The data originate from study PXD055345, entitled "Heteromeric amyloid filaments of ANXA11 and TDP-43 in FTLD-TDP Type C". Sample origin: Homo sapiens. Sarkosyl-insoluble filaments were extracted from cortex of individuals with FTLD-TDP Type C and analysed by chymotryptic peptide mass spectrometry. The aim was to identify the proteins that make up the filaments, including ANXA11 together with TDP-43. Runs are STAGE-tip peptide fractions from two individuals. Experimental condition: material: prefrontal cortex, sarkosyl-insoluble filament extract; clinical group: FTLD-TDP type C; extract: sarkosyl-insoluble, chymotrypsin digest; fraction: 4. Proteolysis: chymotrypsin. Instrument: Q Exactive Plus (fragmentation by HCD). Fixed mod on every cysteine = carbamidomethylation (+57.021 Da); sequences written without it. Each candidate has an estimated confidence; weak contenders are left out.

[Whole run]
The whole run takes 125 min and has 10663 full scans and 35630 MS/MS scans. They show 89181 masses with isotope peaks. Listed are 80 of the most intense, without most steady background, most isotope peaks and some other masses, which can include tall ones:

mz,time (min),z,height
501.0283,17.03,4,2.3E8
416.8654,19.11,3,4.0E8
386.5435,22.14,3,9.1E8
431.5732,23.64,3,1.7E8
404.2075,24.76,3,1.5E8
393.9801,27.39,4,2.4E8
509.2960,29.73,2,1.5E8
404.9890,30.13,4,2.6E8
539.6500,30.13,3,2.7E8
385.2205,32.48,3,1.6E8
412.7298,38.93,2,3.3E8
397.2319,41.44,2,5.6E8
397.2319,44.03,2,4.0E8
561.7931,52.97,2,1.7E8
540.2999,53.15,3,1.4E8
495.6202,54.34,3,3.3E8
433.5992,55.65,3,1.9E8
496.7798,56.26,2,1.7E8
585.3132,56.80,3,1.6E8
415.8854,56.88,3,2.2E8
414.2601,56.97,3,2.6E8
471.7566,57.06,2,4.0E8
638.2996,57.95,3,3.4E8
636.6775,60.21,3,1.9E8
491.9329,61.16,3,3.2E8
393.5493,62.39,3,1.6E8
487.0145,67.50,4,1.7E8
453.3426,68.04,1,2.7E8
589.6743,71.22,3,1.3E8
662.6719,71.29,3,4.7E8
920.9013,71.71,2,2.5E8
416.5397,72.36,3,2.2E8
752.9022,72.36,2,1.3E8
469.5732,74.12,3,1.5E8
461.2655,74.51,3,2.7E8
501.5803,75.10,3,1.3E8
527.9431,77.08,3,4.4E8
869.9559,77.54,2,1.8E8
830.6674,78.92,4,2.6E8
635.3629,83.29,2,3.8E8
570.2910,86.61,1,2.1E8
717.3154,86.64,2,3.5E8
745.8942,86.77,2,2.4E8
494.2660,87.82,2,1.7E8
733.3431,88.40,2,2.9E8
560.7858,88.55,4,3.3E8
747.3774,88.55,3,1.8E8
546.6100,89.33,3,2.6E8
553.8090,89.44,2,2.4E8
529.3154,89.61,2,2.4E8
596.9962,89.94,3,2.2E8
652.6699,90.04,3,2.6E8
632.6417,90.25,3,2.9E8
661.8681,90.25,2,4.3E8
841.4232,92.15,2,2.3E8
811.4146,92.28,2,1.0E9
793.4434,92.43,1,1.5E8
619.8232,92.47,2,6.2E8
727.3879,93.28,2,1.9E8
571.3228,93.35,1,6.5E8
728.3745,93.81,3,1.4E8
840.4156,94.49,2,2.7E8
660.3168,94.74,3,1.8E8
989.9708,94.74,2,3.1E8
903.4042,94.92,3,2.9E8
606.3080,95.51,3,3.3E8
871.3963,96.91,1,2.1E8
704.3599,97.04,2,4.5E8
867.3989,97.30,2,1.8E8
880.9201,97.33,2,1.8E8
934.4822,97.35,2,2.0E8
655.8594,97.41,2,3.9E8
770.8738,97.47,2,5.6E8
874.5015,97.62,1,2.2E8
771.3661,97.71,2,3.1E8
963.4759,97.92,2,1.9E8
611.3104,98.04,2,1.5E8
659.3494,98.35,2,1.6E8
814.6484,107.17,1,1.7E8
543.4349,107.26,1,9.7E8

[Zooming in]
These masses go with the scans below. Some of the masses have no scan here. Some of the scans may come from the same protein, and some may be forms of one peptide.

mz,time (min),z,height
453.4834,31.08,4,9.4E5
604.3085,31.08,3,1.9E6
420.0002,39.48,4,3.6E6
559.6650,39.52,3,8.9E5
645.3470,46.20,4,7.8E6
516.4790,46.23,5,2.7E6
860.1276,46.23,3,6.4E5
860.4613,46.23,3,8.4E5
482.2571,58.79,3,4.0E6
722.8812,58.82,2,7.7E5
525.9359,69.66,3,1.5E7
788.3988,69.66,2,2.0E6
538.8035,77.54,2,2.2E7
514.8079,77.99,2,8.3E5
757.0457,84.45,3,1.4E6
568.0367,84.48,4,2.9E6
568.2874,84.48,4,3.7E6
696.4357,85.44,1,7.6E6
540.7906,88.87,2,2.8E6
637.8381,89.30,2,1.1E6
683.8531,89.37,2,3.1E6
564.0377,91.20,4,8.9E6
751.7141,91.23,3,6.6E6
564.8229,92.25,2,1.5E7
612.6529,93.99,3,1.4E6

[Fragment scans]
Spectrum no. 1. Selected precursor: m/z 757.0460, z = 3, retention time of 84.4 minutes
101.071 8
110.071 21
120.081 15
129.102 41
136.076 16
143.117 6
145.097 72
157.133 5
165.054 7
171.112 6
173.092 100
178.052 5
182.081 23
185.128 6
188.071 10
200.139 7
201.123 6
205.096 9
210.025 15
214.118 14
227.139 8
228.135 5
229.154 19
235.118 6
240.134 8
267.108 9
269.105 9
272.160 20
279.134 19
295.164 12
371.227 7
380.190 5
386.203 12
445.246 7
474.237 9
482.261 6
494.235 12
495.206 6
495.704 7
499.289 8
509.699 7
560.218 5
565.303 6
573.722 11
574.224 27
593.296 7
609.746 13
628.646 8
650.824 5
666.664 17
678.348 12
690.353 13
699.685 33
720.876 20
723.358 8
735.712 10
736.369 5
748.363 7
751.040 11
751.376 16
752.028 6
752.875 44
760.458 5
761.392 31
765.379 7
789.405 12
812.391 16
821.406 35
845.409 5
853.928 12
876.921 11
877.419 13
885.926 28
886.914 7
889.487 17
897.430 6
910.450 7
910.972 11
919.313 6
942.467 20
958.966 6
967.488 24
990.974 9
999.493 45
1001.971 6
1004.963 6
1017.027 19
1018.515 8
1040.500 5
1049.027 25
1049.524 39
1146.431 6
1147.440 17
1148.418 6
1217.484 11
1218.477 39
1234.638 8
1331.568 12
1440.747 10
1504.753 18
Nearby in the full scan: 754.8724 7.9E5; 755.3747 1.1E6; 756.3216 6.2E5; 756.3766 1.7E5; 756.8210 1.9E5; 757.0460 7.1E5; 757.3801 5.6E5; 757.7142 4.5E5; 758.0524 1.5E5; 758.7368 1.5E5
What each peak is:
y1: 205.096
y5: 690.353
y6: 761.392
y7: 889.487
y7^2: 445.246
y12: 1504.753
y12^2: 752.875
y13^2: 821.406
y14^2: 885.926
y15^2: 942.467
y16^2: 999.493
y16^3: 666.664
y17^2: 1049.027
y17^3: 699.685
y18^3: 723.358
b2: 173.092
b3: 272.160
b4: 386.203
b5: 499.289
b7: 765.379
y12-CH4SO: 1440.747
y12-CH4SO^2: 720.876
y13-CH4SO^2: 789.405
y13-H2O^2: 812.391
y14-CH4SO^2: 853.928
y14-H2O^2: 876.921
y14-NH3^2: 877.419
y16-CH4SO^2: 967.488
y16-NH3^2: 990.974
y17-CH4SO^2: 1017.027
y17-NH3^2: 1040.500
b5-NH3: 482.261
b7-NH3: 748.363
b8-NH3: 845.409
a2: 145.097
prec-CH4SO^3: 735.712
prec-H2O^3: 751.040
prec-NH3^3: 751.376
int(AV-CO): 143.117
int(AV): 171.112
int(KA): 200.139
int(VN): 214.118
int(NL): 228.135
int(HP): 235.118
int(EH): 267.108
int(LEK): 371.227
int(LEH): 380.190
int(NLEH): 494.235
imm. H: 110.071
y17^2 isotope: 1049.524
What it could be:
1. TAVNLEHPEM(ox)LEKASRELW [99%]

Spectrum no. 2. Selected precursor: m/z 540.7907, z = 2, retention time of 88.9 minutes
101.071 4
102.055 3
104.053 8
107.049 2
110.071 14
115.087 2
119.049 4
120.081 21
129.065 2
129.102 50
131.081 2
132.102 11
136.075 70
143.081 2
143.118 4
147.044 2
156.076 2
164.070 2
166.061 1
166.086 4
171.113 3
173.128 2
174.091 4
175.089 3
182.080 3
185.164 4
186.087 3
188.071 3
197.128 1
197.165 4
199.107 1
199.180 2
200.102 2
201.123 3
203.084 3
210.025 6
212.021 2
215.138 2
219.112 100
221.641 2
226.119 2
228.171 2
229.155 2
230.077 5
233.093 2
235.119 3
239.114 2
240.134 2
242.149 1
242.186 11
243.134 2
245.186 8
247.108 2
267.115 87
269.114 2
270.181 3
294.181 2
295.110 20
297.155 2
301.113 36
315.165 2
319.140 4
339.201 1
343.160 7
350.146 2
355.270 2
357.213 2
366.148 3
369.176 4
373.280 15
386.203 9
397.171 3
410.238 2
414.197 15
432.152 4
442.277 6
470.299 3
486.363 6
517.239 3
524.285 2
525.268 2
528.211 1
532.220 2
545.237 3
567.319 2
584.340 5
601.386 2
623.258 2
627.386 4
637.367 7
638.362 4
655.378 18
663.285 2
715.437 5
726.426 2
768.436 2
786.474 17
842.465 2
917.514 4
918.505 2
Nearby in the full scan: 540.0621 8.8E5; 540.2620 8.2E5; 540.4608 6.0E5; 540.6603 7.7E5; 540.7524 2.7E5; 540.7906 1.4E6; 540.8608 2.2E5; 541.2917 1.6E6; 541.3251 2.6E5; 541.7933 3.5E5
What each peak is:
y1: 132.102
y2: 245.186
y3: 373.280
y4: 486.363
y5: 601.386
y6: 715.437
y7: 786.474
y8: 917.514
b2: 295.110
b3: 366.148
y3-H2O: 355.270
a2: 267.115
int(AND): 301.113
int(NDL): 343.160
int(DLK): 357.213
int(ANDL): 414.197
int(MAND): 432.152
int(DLKL): 470.299
imm. M: 104.053
imm. Y: 136.075
What it could be:
1. YMANDLKLL [99%]

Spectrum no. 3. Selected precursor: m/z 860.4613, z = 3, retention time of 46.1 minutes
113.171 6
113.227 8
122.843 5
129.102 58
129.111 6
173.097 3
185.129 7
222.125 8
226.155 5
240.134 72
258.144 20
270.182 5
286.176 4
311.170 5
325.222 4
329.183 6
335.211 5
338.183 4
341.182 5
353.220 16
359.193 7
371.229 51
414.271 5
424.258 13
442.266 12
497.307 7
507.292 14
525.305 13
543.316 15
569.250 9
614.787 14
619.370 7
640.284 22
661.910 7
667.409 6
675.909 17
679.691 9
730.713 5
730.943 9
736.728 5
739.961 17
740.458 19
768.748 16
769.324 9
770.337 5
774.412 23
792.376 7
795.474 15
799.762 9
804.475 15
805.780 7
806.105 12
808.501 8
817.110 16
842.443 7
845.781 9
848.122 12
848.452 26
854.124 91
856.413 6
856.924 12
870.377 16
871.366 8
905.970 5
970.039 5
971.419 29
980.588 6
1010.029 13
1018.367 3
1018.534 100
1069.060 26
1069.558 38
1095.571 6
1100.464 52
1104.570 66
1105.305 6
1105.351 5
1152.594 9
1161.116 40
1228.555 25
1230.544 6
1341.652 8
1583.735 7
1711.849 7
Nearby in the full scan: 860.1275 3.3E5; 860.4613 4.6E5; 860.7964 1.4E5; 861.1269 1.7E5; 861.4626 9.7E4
What each peak is:
y2: 338.183
y4: 569.250
y5: 640.284
y6: 769.324
y7: 870.377
y8: 971.419
y9: 1100.464
y10: 1228.555
y10^2: 614.787
y11: 1341.652
y13: 1583.735
y13^2: 792.376
y14: 1711.849
y14^2: 856.413
y15^2: 905.970
y17^2: 1018.534
y18^2: 1069.060
y19^2: 1104.570
y20^2: 1161.116
y20^3: 774.412
y21^3: 817.110
b2: 258.144
b3: 371.229
b4: 442.266
b5: 543.316
b11^2: 619.370
b12^2: 675.909
b13^2: 739.961
b14^2: 804.475
b17^2: 970.039
y17-NH3^2: 1010.029
y19-H2O^2: 1095.571
y20-NH3^2: 1152.594
b2-H2O: 240.134
b3-H2O: 353.220
b4-H2O: 424.258
b5-H2O: 525.305
b12-NH3^2: 667.409
b13-H2O^2: 730.943
b14-H2O^2: 795.474
a4: 414.271
prec-H2O^3: 854.124
int(IA): 185.129
int(PK): 226.155
int(IAT): 286.176
int(PKV): 325.222
int(KET-H2O): 341.182
int(KET): 359.193
b13^2 isotope: 740.458
y18^2 isotope: 1069.558
What it could be:
1. EKIATPKVKNQLKETTEAACRY picked at isotope +1 [99%]

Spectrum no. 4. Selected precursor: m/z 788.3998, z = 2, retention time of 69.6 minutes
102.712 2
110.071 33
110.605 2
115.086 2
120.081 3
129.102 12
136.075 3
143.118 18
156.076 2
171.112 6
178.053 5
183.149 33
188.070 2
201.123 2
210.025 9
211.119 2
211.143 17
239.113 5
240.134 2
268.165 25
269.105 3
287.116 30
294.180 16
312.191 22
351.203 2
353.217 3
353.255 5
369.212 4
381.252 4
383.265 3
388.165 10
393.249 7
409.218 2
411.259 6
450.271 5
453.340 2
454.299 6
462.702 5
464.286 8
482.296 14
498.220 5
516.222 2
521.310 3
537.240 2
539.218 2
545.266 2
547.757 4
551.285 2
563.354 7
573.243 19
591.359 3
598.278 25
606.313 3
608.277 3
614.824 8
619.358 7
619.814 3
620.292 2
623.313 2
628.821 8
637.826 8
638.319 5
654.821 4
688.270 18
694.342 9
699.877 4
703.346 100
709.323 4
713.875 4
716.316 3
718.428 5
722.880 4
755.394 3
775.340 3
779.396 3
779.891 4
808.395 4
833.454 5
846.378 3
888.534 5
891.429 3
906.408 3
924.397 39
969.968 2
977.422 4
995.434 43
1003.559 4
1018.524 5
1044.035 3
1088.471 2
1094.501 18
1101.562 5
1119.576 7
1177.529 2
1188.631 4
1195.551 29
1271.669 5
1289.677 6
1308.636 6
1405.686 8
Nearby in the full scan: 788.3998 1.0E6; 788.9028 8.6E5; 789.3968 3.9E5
What each peak is:
y2: 287.116
y3: 388.165
y4: 516.222
y5: 573.243
y6: 688.270
y8: 924.397
y8^2: 462.702
y9: 995.434
y9^2: 498.220
y10: 1094.501
y10^2: 547.757
y11: 1195.551
y11^2: 598.278
y12: 1308.636
y12^2: 654.821
y13: 1405.686
y13^2: 703.346
b2: 171.112
b3: 268.165
b4: 381.252
b5: 482.296
b9: 888.534
b10: 1003.559
b12: 1188.631
b13: 1289.677
b14^2: 713.875
y2-H2O: 269.105
y9-H2O: 977.422
y11-H2O: 1177.529
y13-H2O^2: 694.342
b5-H2O: 464.286
b6-H2O: 563.354
b13-H2O: 1271.669
a2: 143.118
a4: 353.255
a5: 454.299
prec-H2O^2: 779.396
prec-NH3^2: 779.891
int(LP-CO): 183.149
int(TV): 201.123
int(TH-CO): 211.119
int(LP): 211.143
int(TH): 239.113
int(PIT-H2O): 294.180
int(PIT): 312.191
int(TVAH): 409.218
int(PITV): 411.259
int(PITVAH): 619.358
imm. H: 110.071
What it could be:
1. GLPITVAHVDGQTHM [99%]

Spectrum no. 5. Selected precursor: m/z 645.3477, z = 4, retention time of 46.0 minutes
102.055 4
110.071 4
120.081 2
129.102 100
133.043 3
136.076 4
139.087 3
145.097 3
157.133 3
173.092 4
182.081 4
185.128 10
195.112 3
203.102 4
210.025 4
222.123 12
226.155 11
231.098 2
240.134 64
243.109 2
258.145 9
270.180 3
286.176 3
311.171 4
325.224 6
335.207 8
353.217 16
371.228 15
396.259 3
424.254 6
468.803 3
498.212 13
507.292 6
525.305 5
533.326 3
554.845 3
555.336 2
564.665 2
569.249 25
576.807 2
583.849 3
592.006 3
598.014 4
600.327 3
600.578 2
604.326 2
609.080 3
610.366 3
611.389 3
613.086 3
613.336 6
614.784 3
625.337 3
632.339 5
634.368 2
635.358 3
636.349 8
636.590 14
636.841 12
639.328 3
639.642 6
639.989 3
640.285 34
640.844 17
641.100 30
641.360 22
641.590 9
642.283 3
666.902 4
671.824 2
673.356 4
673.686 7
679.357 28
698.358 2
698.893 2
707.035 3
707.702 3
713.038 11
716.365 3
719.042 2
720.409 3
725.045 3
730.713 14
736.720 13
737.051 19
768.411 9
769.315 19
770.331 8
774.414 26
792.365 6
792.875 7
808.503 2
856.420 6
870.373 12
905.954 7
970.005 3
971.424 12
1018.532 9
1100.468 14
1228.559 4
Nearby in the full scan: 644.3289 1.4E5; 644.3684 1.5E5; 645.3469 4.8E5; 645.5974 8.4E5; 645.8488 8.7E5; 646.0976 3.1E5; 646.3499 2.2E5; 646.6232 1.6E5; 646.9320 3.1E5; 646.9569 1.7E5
What each peak is:
y1: 182.081
y3: 498.212
y4: 569.249
y5: 640.285
y7: 870.373
y8: 971.424
y9: 1100.468
y10: 1228.559
y10^2: 614.784
y14^2: 856.420
y15^2: 905.954
y16^2: 970.005
y17^2: 1018.532
y17^3: 679.357
y18^3: 713.038
y19^3: 736.720
y20^3: 774.414
y21^4: 613.086
b2: 258.145
b3: 371.228
b10^2: 555.336
b2-H2O: 240.134
b3-H2O: 353.217
b4-H2O: 424.254
b5-H2O: 525.305
b11-H2O^2: 610.366
b12-H2O^2: 666.902
a1: 102.055
prec-H2O^4: 640.844
int(AT-CO): 145.097
int(IA-CO): 157.133
int(AT): 173.092
int(IA): 185.128
int(TT): 203.102
int(PK): 226.155
int(ET): 231.098
int(NQ): 243.109
int(IAT): 286.176
int(PKV): 325.224
imm. C(cam): 133.043
imm. Y: 136.076
y21^4 isotope: 613.336
prec-H2O^4 isotope: 641.100
y19^3 isotope: 737.051
What it could be:
1. EKIATPKVKNQLKETTEAACRY [99%]

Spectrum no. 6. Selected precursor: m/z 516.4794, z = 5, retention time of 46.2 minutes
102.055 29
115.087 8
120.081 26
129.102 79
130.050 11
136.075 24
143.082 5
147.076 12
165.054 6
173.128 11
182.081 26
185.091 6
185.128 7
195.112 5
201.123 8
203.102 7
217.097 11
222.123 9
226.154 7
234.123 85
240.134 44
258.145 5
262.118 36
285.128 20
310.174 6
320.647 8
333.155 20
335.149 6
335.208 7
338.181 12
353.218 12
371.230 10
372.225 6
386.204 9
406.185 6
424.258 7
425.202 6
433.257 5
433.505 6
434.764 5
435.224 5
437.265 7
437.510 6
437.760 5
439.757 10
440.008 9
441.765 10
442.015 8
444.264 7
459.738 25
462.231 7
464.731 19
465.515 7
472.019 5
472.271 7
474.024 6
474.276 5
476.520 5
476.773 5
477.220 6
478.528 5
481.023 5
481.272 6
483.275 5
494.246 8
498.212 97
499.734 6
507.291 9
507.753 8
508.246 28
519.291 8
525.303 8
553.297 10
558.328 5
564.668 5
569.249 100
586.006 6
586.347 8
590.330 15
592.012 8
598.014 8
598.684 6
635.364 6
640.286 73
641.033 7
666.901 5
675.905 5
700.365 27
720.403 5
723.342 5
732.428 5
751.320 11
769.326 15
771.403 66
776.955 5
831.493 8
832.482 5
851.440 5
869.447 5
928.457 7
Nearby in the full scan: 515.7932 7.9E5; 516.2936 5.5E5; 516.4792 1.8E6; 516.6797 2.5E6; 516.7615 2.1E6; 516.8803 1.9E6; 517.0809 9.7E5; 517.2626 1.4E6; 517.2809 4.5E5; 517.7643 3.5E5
The same neutral mass as scan 5, at another charge and at about the same time. Recurring here: that scan's b2, b3, y1, y3, y4 and y5.
What each peak is:
y1: 182.081
y2: 338.181
y3: 498.212
y4: 569.249
y4^2: 285.128
y5: 640.286
y5^2: 320.647
y6: 769.326
b2: 258.145
b3: 371.230
b12^2: 675.905
y6-H2O: 751.320
b2-H2O: 240.134
b3-H2O: 353.218
b4-H2O: 424.258
b5-H2O: 525.303
b12-H2O^2: 666.901
a1: 102.055
imm. Y: 136.075
What it could be:
1. EKIATPKVKNQLKETTEAACRY [90%]

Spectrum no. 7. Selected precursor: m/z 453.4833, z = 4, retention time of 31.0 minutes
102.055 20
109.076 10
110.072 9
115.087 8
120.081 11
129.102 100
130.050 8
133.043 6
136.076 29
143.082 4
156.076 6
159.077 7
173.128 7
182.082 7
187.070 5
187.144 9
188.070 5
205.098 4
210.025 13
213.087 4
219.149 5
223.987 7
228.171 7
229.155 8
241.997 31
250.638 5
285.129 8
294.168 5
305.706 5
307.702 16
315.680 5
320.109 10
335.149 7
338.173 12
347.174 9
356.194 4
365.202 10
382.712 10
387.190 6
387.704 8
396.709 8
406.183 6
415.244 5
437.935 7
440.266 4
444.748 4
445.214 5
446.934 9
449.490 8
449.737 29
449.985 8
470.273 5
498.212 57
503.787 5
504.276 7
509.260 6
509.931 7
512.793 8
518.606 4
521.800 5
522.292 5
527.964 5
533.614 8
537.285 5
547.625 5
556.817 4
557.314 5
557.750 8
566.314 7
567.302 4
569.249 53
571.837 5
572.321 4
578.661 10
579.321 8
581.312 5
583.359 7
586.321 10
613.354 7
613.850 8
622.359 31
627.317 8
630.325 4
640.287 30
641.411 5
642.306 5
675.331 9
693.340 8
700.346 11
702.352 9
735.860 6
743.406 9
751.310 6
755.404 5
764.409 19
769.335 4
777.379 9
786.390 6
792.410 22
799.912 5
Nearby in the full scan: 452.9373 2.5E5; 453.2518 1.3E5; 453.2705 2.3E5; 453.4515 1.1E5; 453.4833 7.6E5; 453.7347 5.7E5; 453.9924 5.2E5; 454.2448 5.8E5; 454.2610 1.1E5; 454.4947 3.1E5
Relative to scan 6, this peptide measures about 767.46 Da lighter. The peaks in common include scan 6's y1, y3, y4, y4^2, y5 and y6.
What each peak is:
y1: 182.082
y3: 498.212
y4: 569.249
y4^2: 285.129
y5: 640.287
y6: 769.335
b2: 228.171
b4: 470.273
b5: 583.359
b9^2: 521.800
b10^2: 586.321
y6-H2O: 751.310
b9-H2O^2: 512.793
int(NQL): 356.194
imm. E: 102.055
imm. C(cam): 133.043
imm. Y: 136.076
What it could be:
1. VKNQLKETTEAACRY [99%]

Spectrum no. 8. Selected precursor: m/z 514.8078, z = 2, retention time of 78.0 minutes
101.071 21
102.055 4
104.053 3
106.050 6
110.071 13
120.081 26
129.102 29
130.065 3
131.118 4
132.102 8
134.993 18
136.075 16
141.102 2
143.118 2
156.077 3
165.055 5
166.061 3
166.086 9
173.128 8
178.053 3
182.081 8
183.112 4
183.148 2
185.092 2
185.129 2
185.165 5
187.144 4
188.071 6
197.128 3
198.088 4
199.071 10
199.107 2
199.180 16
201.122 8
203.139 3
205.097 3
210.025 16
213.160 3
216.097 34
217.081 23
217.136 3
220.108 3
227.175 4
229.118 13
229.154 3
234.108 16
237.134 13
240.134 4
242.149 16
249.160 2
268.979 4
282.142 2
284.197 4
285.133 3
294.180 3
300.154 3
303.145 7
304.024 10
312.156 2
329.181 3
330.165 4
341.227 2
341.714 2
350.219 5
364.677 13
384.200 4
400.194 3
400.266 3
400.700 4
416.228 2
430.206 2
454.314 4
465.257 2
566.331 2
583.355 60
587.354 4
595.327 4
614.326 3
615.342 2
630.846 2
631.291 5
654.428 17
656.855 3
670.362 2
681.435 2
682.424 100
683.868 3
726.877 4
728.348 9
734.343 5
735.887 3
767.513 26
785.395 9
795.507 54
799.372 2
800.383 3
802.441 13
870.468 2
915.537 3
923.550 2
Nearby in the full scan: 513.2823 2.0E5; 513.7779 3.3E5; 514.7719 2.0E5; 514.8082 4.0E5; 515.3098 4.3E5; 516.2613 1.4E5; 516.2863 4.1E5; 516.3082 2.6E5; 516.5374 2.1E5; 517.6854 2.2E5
What each peak is:
y1: 106.050
y2: 234.108
b3: 341.227
b4: 454.314
b5: 583.355
b6: 682.424
b6^2: 341.714
b7: 795.507
y2-H2O: 216.097
y2-NH3: 217.081
y3-H2O: 329.181
y3-NH3: 330.165
b5-NH3: 566.331
a6: 654.428
a7: 767.513
imm. Q: 101.071
imm. E: 102.055
What it could be:
1. RAILEVLQS [99%]

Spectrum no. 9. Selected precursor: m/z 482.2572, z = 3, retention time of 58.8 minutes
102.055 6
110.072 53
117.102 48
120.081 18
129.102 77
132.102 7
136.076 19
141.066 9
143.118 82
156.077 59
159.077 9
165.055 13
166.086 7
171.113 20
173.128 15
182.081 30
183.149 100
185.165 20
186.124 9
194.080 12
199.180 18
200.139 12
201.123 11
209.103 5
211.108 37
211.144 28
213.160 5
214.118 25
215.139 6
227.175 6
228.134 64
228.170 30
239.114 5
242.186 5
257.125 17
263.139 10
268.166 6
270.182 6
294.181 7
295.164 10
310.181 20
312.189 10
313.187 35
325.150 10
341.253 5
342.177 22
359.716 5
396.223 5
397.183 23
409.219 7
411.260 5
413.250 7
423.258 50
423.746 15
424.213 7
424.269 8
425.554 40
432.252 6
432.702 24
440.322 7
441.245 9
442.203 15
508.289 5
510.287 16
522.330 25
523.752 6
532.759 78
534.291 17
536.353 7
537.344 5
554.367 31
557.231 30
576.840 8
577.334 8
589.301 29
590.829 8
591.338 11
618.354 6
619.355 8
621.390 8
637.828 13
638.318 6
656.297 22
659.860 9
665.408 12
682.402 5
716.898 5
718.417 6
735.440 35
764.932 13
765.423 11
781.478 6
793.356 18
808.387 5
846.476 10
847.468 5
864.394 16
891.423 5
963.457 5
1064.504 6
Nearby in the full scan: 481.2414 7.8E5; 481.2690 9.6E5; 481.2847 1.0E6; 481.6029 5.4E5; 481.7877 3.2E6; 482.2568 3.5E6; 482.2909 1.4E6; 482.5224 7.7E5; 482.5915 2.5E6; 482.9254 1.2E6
Against scan 4, this peptide measures about 131.04 Da lighter. Recurring here: that scan's b2 and b3. Shifted by that mass: scan 4's y2 to 156.077 (y1 here), y3 to 257.125 (y2 here), y5 to 442.203 (y4 here), y6 to 557.231 (y5 here), y8 to 793.356 (y7 here).
What each peak is:
y1: 156.077
y2: 257.125
y4: 442.203
y5: 557.231
y6: 656.297
y7: 793.356
y7^2: 397.183
y8: 864.394
y8^2: 432.702
y9: 963.457
y10: 1064.504
y10^2: 532.759
y11^2: 589.301
y12^2: 637.828
y12^3: 425.554
b2: 171.113
b3: 268.166
y2-H2O: 239.114
y10-H2O^2: 523.752
a2: 143.118
int(PIT-H2O): 294.181
int(PIT): 312.189
int(TVAH): 409.219
int(PITV): 411.260
int(PITVAH): 619.355
imm. H: 110.072
What it could be:
1. GLPITVAHVDGQTH [99%]

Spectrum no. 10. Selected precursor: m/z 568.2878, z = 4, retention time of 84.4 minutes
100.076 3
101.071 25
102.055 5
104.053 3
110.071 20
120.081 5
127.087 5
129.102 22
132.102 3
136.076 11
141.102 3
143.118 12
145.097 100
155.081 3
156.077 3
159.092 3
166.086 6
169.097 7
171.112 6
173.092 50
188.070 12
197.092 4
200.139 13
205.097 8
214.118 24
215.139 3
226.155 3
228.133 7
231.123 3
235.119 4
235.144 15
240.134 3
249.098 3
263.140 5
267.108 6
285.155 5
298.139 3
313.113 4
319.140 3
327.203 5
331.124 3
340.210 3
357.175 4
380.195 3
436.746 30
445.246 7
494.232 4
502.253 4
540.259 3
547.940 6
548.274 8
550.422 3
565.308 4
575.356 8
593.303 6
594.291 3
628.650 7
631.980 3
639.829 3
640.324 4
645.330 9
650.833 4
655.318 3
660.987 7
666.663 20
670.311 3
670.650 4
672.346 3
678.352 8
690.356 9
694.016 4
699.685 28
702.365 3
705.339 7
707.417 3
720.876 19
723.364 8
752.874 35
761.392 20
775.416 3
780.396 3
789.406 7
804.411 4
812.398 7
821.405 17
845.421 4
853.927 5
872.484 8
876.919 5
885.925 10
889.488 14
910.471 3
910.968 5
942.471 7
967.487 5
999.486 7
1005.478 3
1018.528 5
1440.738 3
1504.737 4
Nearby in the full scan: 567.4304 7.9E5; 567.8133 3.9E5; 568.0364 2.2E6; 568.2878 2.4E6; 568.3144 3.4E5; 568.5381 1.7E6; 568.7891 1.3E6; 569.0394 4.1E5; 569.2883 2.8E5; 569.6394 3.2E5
What each peak is:
y1: 205.097
y5: 690.356
y6: 761.392
y7: 889.488
y7^2: 445.246
y8: 1018.528
y10^2: 639.829
y12: 1504.737
y12^2: 752.874
y12^3: 502.253
y13^2: 821.405
y13^3: 547.940
y14^2: 885.925
y15^2: 942.471
y15^3: 628.650
y16^2: 999.486
y16^3: 666.663
y17^3: 699.685
y18^3: 723.364
b2: 173.092
y5-H2O: 672.346
y12-CH4SO: 1440.738
y12-CH4SO^2: 720.876
y13-CH4SO^2: 789.406
y13-H2O^2: 812.398
y14-CH4SO^2: 853.927
y14-H2O^2: 876.919
y15-CH4SO^2: 910.471
y16-CH4SO^2: 967.487
b2-H2O: 155.081
b8-NH3: 845.421
a2: 145.097
int(AV-CO): 143.118
int(AV): 171.112
int(KA): 200.139
int(VN): 214.118
int(NL): 228.133
int(HP): 235.119
int(EH-H2O): 249.098
int(EH): 267.108
int(AVN): 285.155
int(VNL): 327.203
int(NLE): 357.175
int(LEH): 380.195
int(NLEH): 494.232
imm. E: 102.055
imm. M: 104.053
imm. H: 110.071
imm. W: 159.092
y13^3 isotope: 548.274
y15-CH4SO^2 isotope: 910.968
What it could be:
1. TAVNLEHPEM(ox)LEKASRELW picked at isotope +1 [99%]

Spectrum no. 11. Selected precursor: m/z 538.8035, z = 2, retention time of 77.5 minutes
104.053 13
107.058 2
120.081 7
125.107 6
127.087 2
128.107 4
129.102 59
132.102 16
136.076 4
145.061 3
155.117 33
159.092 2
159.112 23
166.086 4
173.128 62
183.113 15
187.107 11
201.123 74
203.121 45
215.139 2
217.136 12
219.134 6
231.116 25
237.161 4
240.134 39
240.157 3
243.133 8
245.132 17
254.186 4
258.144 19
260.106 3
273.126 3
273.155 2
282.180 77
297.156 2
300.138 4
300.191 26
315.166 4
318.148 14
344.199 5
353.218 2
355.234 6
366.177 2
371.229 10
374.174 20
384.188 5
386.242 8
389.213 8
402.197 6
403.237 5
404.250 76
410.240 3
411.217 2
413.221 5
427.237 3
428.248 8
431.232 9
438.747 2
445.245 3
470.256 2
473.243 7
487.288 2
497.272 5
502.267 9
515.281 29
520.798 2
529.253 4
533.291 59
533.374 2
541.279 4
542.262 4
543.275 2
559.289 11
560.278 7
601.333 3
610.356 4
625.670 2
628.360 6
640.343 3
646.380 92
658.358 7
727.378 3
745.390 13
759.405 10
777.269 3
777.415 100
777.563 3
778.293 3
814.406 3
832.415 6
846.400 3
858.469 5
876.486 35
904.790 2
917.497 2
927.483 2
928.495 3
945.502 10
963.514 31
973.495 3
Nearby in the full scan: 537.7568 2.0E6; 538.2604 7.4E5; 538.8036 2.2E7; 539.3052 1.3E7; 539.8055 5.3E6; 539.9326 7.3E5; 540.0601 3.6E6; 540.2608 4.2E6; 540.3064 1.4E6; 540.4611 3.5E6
What each peak is:
y1: 132.102
y2: 219.134
y4: 404.250
y5: 533.291
y6: 646.380
y7: 777.415
y7^2: 389.213
y8: 876.486
y8^2: 438.747
y9: 963.514
b2: 201.123
b3: 300.191
b4: 431.232
b8: 858.469
b9: 945.502
y3-H2O: 258.144
y4-H2O: 386.242
y5-H2O: 515.281
y6-H2O: 628.360
y7-H2O: 759.405
b2-H2O: 183.113
b3-H2O: 282.180
b4-H2O: 413.221
a2: 173.128
a4: 403.237
int(GS): 145.061
int(SV-CO): 159.112
int(SV): 187.107
int(VM-CO): 203.121
int(LE-CO): 215.139
int(ML-CO): 217.136
int(VM): 231.116
int(LE): 243.133
int(ML): 245.132
int(KGS): 273.155
int(EKG-H2O): 297.156
int(SVM-H2O): 300.138
int(EKG): 315.166
int(SVM): 318.148
int(VML): 344.199
int(LEK-H2O): 353.218
int(LEK): 371.229
int(MLE): 374.174
int(EKGS): 402.197
int(LEKG): 428.248
int(VMLE): 473.243
int(MLEK): 502.267
imm. M: 104.053
What it could be:
1. LSVMLEKGSL [99%]

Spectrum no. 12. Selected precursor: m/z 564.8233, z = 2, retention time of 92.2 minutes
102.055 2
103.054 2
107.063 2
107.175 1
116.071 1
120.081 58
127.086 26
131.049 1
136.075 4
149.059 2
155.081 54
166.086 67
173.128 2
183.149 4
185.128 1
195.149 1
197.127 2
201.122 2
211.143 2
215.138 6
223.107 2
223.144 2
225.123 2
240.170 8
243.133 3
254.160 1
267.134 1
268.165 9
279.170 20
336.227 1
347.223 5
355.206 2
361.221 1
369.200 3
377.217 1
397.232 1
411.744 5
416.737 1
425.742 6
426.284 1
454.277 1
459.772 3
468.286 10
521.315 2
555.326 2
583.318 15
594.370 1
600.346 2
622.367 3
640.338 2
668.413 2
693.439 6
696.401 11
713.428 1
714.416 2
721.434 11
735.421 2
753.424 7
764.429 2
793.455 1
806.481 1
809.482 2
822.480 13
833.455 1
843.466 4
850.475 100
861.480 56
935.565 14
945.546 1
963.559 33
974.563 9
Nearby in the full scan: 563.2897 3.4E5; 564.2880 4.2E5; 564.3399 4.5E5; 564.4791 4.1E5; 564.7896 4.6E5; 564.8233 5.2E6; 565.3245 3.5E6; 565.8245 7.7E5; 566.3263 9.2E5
What each peak is:
y1: 166.086
y2: 279.170
y6: 764.429
y7: 861.480
y8: 974.563
b2: 155.081
b3: 268.165
b5: 521.315
b6: 622.367
b7: 721.434
b7^2: 361.221
b8: 850.475
b8^2: 425.742
b9: 963.559
y7-H2O: 843.466
b8-NH3: 833.455
b8-H2O^2: 416.737
b9-H2O: 945.546
a2: 127.086
a3: 240.170
a6: 594.370
a7: 693.439
a8: 822.480
a9: 935.565
int(TV-CO): 173.128
int(PL-CO): 183.149
int(TV): 201.122
int(PL): 211.143
int(EL-CO): 215.138
int(EL-H2O): 225.123
int(EL): 243.133
int(PR): 254.160
int(PRT): 355.206
int(PRTV): 454.277
int(PRTVE): 583.318
int(PRTVEL): 696.401
imm. E: 102.055
imm. F: 120.081
What it could be:
1. GPLPRTVELF [99%]

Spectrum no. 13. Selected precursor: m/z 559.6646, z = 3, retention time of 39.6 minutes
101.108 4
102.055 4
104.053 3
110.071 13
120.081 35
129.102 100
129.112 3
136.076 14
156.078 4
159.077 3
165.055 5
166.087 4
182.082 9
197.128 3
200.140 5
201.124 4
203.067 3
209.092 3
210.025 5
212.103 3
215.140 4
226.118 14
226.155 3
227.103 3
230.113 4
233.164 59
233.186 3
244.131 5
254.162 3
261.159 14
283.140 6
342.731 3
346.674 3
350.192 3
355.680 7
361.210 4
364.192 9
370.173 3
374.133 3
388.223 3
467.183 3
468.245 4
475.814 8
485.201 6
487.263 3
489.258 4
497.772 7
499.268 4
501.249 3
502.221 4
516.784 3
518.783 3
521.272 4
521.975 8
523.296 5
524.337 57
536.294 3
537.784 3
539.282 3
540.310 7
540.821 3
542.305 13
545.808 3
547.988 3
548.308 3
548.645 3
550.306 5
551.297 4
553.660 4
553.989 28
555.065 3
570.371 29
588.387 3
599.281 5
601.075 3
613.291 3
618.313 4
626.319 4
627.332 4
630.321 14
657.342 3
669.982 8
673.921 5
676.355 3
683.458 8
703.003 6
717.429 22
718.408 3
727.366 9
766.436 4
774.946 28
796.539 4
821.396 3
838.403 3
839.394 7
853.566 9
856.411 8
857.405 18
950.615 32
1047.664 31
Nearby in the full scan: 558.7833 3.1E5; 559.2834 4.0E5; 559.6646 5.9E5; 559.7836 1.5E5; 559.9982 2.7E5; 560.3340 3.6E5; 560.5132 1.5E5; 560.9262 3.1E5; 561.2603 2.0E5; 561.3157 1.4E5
What each peak is:
y5: 570.371
y6: 683.458
y7: 796.539
y8: 853.566
y9: 950.615
y9^2: 475.814
y10: 1047.664
y10^2: 524.337
y11^2: 588.387
y13^2: 673.921
y14^2: 717.429
y15^2: 774.946
b2: 244.131
b3^2: 166.087
b5: 502.221
b6: 630.321
b7: 727.366
b7^2: 364.192
b10^2: 497.772
y15-NH3^2: 766.436
b2-H2O: 226.118
b2-NH3: 227.103
b4-H2O: 370.173
b5-NH3: 485.201
b6-NH3: 613.291
b7-NH3^2: 355.680
b10-NH3^2: 489.258
b11-NH3^2: 545.808
a1: 101.108
prec-H2O^3: 553.660
prec-NH3^3: 553.989
int(DS): 203.067
int(KP): 226.155
int(PR): 254.162
int(DSGN): 374.133
imm. R: 129.112
What it could be:
1. KDSGNKPPGLLPRKGL [99%]

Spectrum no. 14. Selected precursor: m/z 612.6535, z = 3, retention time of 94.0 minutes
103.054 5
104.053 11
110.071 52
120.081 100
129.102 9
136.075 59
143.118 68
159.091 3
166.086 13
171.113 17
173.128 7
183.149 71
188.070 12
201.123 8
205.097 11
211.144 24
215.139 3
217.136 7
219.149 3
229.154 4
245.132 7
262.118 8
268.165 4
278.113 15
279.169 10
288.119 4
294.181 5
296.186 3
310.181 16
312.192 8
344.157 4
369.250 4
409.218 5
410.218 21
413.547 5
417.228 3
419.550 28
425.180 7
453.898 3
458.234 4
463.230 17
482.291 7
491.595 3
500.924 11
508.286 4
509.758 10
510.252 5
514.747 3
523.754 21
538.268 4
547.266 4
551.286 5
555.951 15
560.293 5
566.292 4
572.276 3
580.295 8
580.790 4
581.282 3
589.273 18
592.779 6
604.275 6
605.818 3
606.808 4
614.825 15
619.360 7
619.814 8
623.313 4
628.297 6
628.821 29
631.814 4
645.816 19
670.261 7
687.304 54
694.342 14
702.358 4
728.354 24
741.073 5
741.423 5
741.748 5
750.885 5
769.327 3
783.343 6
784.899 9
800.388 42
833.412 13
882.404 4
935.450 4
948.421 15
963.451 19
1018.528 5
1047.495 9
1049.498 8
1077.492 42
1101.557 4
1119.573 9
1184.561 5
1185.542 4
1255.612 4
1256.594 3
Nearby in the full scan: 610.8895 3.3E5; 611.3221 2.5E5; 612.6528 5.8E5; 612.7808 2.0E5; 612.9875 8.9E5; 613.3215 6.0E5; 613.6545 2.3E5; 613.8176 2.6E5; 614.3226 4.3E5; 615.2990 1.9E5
Relative to scan 4, this peptide measures about 260.15 Da heavier. Shared peaks include scan 4's b2, b3 and b5. Shifted by that mass, divided by the ion's charge: scan 4's y2 to 547.266 (y4 here), y6 to 948.421 (y8 here), y8 to 1184.561 (y10 here), y8^2 to 592.779 (y10^2 here), y9^2 to 628.297 (y11^2 here).
What each peak is:
y1: 166.086
y2: 279.169
y3: 410.218
y4: 547.266
y8: 948.421
y9: 1047.495
y10: 1184.561
y10^2: 592.779
y11^2: 628.297
y13^2: 728.354
y14^2: 784.899
y15^3: 555.951
b2: 171.113
b3: 268.165
b5: 482.291
a2: 143.118
int(PIT-H2O): 294.181
int(PIT): 312.192
int(TVAH): 409.218
int(PITVAH): 619.360
imm. M: 104.053
imm. H: 110.071
imm. F: 120.081
What it could be:
1. GLPITVAHVDGQTHMLF [99%]

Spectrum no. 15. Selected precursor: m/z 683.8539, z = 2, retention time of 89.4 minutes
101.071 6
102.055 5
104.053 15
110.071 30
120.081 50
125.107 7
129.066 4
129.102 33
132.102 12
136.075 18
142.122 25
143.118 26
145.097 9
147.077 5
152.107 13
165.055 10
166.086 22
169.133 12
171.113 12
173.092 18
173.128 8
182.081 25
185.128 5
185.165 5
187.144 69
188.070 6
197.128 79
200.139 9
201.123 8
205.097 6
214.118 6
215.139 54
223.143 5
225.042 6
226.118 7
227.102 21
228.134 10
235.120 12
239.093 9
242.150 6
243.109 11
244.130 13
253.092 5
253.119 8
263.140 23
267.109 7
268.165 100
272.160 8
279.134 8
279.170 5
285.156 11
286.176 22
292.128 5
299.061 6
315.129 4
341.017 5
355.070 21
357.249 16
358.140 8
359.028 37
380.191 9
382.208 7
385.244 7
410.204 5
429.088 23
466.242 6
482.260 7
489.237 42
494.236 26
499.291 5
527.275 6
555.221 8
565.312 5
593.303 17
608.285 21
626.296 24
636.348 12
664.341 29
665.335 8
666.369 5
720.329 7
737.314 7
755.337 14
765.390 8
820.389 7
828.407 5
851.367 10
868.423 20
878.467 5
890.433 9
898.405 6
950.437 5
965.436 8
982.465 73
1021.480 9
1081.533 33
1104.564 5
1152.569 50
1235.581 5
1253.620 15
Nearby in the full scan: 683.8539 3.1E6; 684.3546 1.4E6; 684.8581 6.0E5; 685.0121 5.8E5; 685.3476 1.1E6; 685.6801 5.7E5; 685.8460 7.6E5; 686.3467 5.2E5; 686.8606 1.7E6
What each peak is:
y1: 132.102
y2: 263.140
y4: 489.237
y5: 626.296
y6: 755.337
y7: 868.423
y8: 982.465
y9: 1081.533
y10: 1152.569
y11: 1253.620
b2: 215.139
b3: 286.176
b4: 385.244
b5: 499.291
b8: 878.467
b10: 1104.564
y5-H2O: 608.285
y8-NH3: 965.436
b2-H2O: 197.128
b3-H2O: 268.165
b5-NH3: 482.260
a2: 187.144
a4: 357.249
int(AV-CO): 143.118
int(TA-CO): 145.097
int(AV): 171.113
int(TA): 173.092
int(NL-CO): 200.139
int(VN): 214.118
int(PE): 227.102
int(NL): 228.134
int(HP): 235.120
int(EH): 267.109
int(TAV): 272.160
int(AVN): 285.156
int(PEM): 358.140
int(LEH): 380.191
int(NLEH): 494.236
imm. E: 102.055
imm. M: 104.053
imm. H: 110.071
What it could be:
1. LTAVNLEHPEML [99%]

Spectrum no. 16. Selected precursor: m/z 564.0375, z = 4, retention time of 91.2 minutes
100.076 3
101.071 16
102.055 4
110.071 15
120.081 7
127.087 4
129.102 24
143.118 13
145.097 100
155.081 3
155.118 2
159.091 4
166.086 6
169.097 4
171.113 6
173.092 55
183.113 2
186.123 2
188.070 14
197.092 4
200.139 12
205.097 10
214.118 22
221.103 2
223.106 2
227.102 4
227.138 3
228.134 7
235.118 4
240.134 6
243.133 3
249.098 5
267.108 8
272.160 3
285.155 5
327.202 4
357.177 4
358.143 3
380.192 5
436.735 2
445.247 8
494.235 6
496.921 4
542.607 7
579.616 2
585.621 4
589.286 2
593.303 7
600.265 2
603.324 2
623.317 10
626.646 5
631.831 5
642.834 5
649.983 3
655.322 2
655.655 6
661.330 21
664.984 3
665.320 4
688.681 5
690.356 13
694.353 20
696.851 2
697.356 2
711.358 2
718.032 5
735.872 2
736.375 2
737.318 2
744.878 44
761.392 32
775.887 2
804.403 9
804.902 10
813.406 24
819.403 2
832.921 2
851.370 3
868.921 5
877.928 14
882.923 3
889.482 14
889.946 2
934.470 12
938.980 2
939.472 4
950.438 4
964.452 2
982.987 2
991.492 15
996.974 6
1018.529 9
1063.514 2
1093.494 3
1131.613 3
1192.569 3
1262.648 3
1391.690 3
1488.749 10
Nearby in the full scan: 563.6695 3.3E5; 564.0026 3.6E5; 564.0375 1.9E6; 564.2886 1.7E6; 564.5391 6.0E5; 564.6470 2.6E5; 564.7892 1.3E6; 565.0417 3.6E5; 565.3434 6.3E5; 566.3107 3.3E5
Against scan 1, this peptide measures about 16.00 Da lighter. Recurring here: that scan's b2, b3, y1, y5, y6, y7 and y7^2. Moved by the same mass, divided by the ion's charge: that scan's y12 to 1488.749, y12^2 to 744.878, y13^2 to 813.406, y14^2 to 877.928, y15^2 to 934.470.
What each peak is:
y1: 205.097
y4: 603.324
y5: 690.356
y6: 761.392
y7: 889.482
y7^2: 445.247
y8: 1018.529
y9: 1131.613
y10: 1262.648
y10^2: 631.831
y11: 1391.690
y12: 1488.749
y12^2: 744.878
y12^3: 496.921
y13^2: 813.406
y13^3: 542.607
y14^2: 877.928
y14^3: 585.621
y15^2: 934.470
y15^3: 623.317
y16^3: 661.330
y17^3: 694.353
y18^3: 718.032
b2: 173.092
b3: 272.160
y7-NH3^2: 436.735
y12-H2O^2: 735.872
y13-H2O^2: 804.403
y14-H2O^2: 868.921
y16-NH3^2: 982.987
b2-H2O: 155.081
a2: 145.097
int(AV-CO): 143.118
int(AV): 171.113
int(VN-CO): 186.123
int(KA): 200.139
int(VN): 214.118
int(PE): 227.102
int(NL): 228.134
int(HP): 235.118
int(LE): 243.133
int(EH-H2O): 249.098
int(EH): 267.108
int(AVN): 285.155
int(VNL): 327.202
int(NLE): 357.177
int(PEM): 358.143
int(LEH): 380.192
int(NLEH): 494.235
int(PEMLE): 600.265
imm. E: 102.055
imm. H: 110.071
imm. W: 159.091
y12-H2O^2 isotope: 736.375
y13-H2O^2 isotope: 804.902
What it could be:
1. TAVNLEHPEMLEKASRELW [99%]

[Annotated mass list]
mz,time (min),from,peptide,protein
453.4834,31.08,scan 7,VKNQLKETTEAACRY,GSTK1
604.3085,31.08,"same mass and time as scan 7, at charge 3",VKNQLKETTEAACRY,GSTK1
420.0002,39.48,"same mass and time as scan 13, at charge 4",KDSGNKPPGLLPRKGL,GSTK1
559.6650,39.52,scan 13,KDSGNKPPGLLPRKGL,GSTK1
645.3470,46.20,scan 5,EKIATPKVKNQLKETTEAACRY,GSTK1
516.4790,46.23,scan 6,EKIATPKVKNQLKETTEAACRY,GSTK1
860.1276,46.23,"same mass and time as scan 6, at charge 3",EKIATPKVKNQLKETTEAACRY,GSTK1
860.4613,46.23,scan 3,EKIATPKVKNQLKETTEAACRY picked at isotope +1,GSTK1
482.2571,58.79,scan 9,GLPITVAHVDGQTH,GSTK1
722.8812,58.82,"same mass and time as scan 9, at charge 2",GLPITVAHVDGQTH,GSTK1
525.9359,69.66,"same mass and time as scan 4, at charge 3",GLPITVAHVDGQTHM,GSTK1
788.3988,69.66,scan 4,GLPITVAHVDGQTHM,GSTK1
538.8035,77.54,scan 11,LSVMLEKGSL,GSTK1
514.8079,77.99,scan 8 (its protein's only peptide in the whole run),RAILEVLQS,TKFC (rests on one peptide)
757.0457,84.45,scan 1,TAVNLEHPEM(ox)LEKASRELW,GSTK1
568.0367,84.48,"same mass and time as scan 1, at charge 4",TAVNLEHPEM(ox)LEKASRELW,GSTK1
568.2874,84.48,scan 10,TAVNLEHPEM(ox)LEKASRELW picked at isotope +1,GSTK1
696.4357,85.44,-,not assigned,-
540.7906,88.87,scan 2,YMANDLKLL,GSTK1
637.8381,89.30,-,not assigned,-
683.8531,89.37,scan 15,LTAVNLEHPEML,GSTK1
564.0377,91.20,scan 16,TAVNLEHPEMLEKASRELW,GSTK1
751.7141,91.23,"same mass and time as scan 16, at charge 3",TAVNLEHPEMLEKASRELW,GSTK1
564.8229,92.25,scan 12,GPLPRTVELF,GSTK1
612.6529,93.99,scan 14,GLPITVAHVDGQTHMLF,GSTK1

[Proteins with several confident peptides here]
- Scans 1, 2, 3, 4, 5, 6, 7, 9, 10, 11, 12, 13, 14, 15 and 16: 11 peptides of Glutathione S-transferase kappa 1 (GSTK1, Q9Y2Q3). These scans cover residues 2-11, 49-73, 88-97, 103-122, 157-178 and 182-198 of its 226 residues.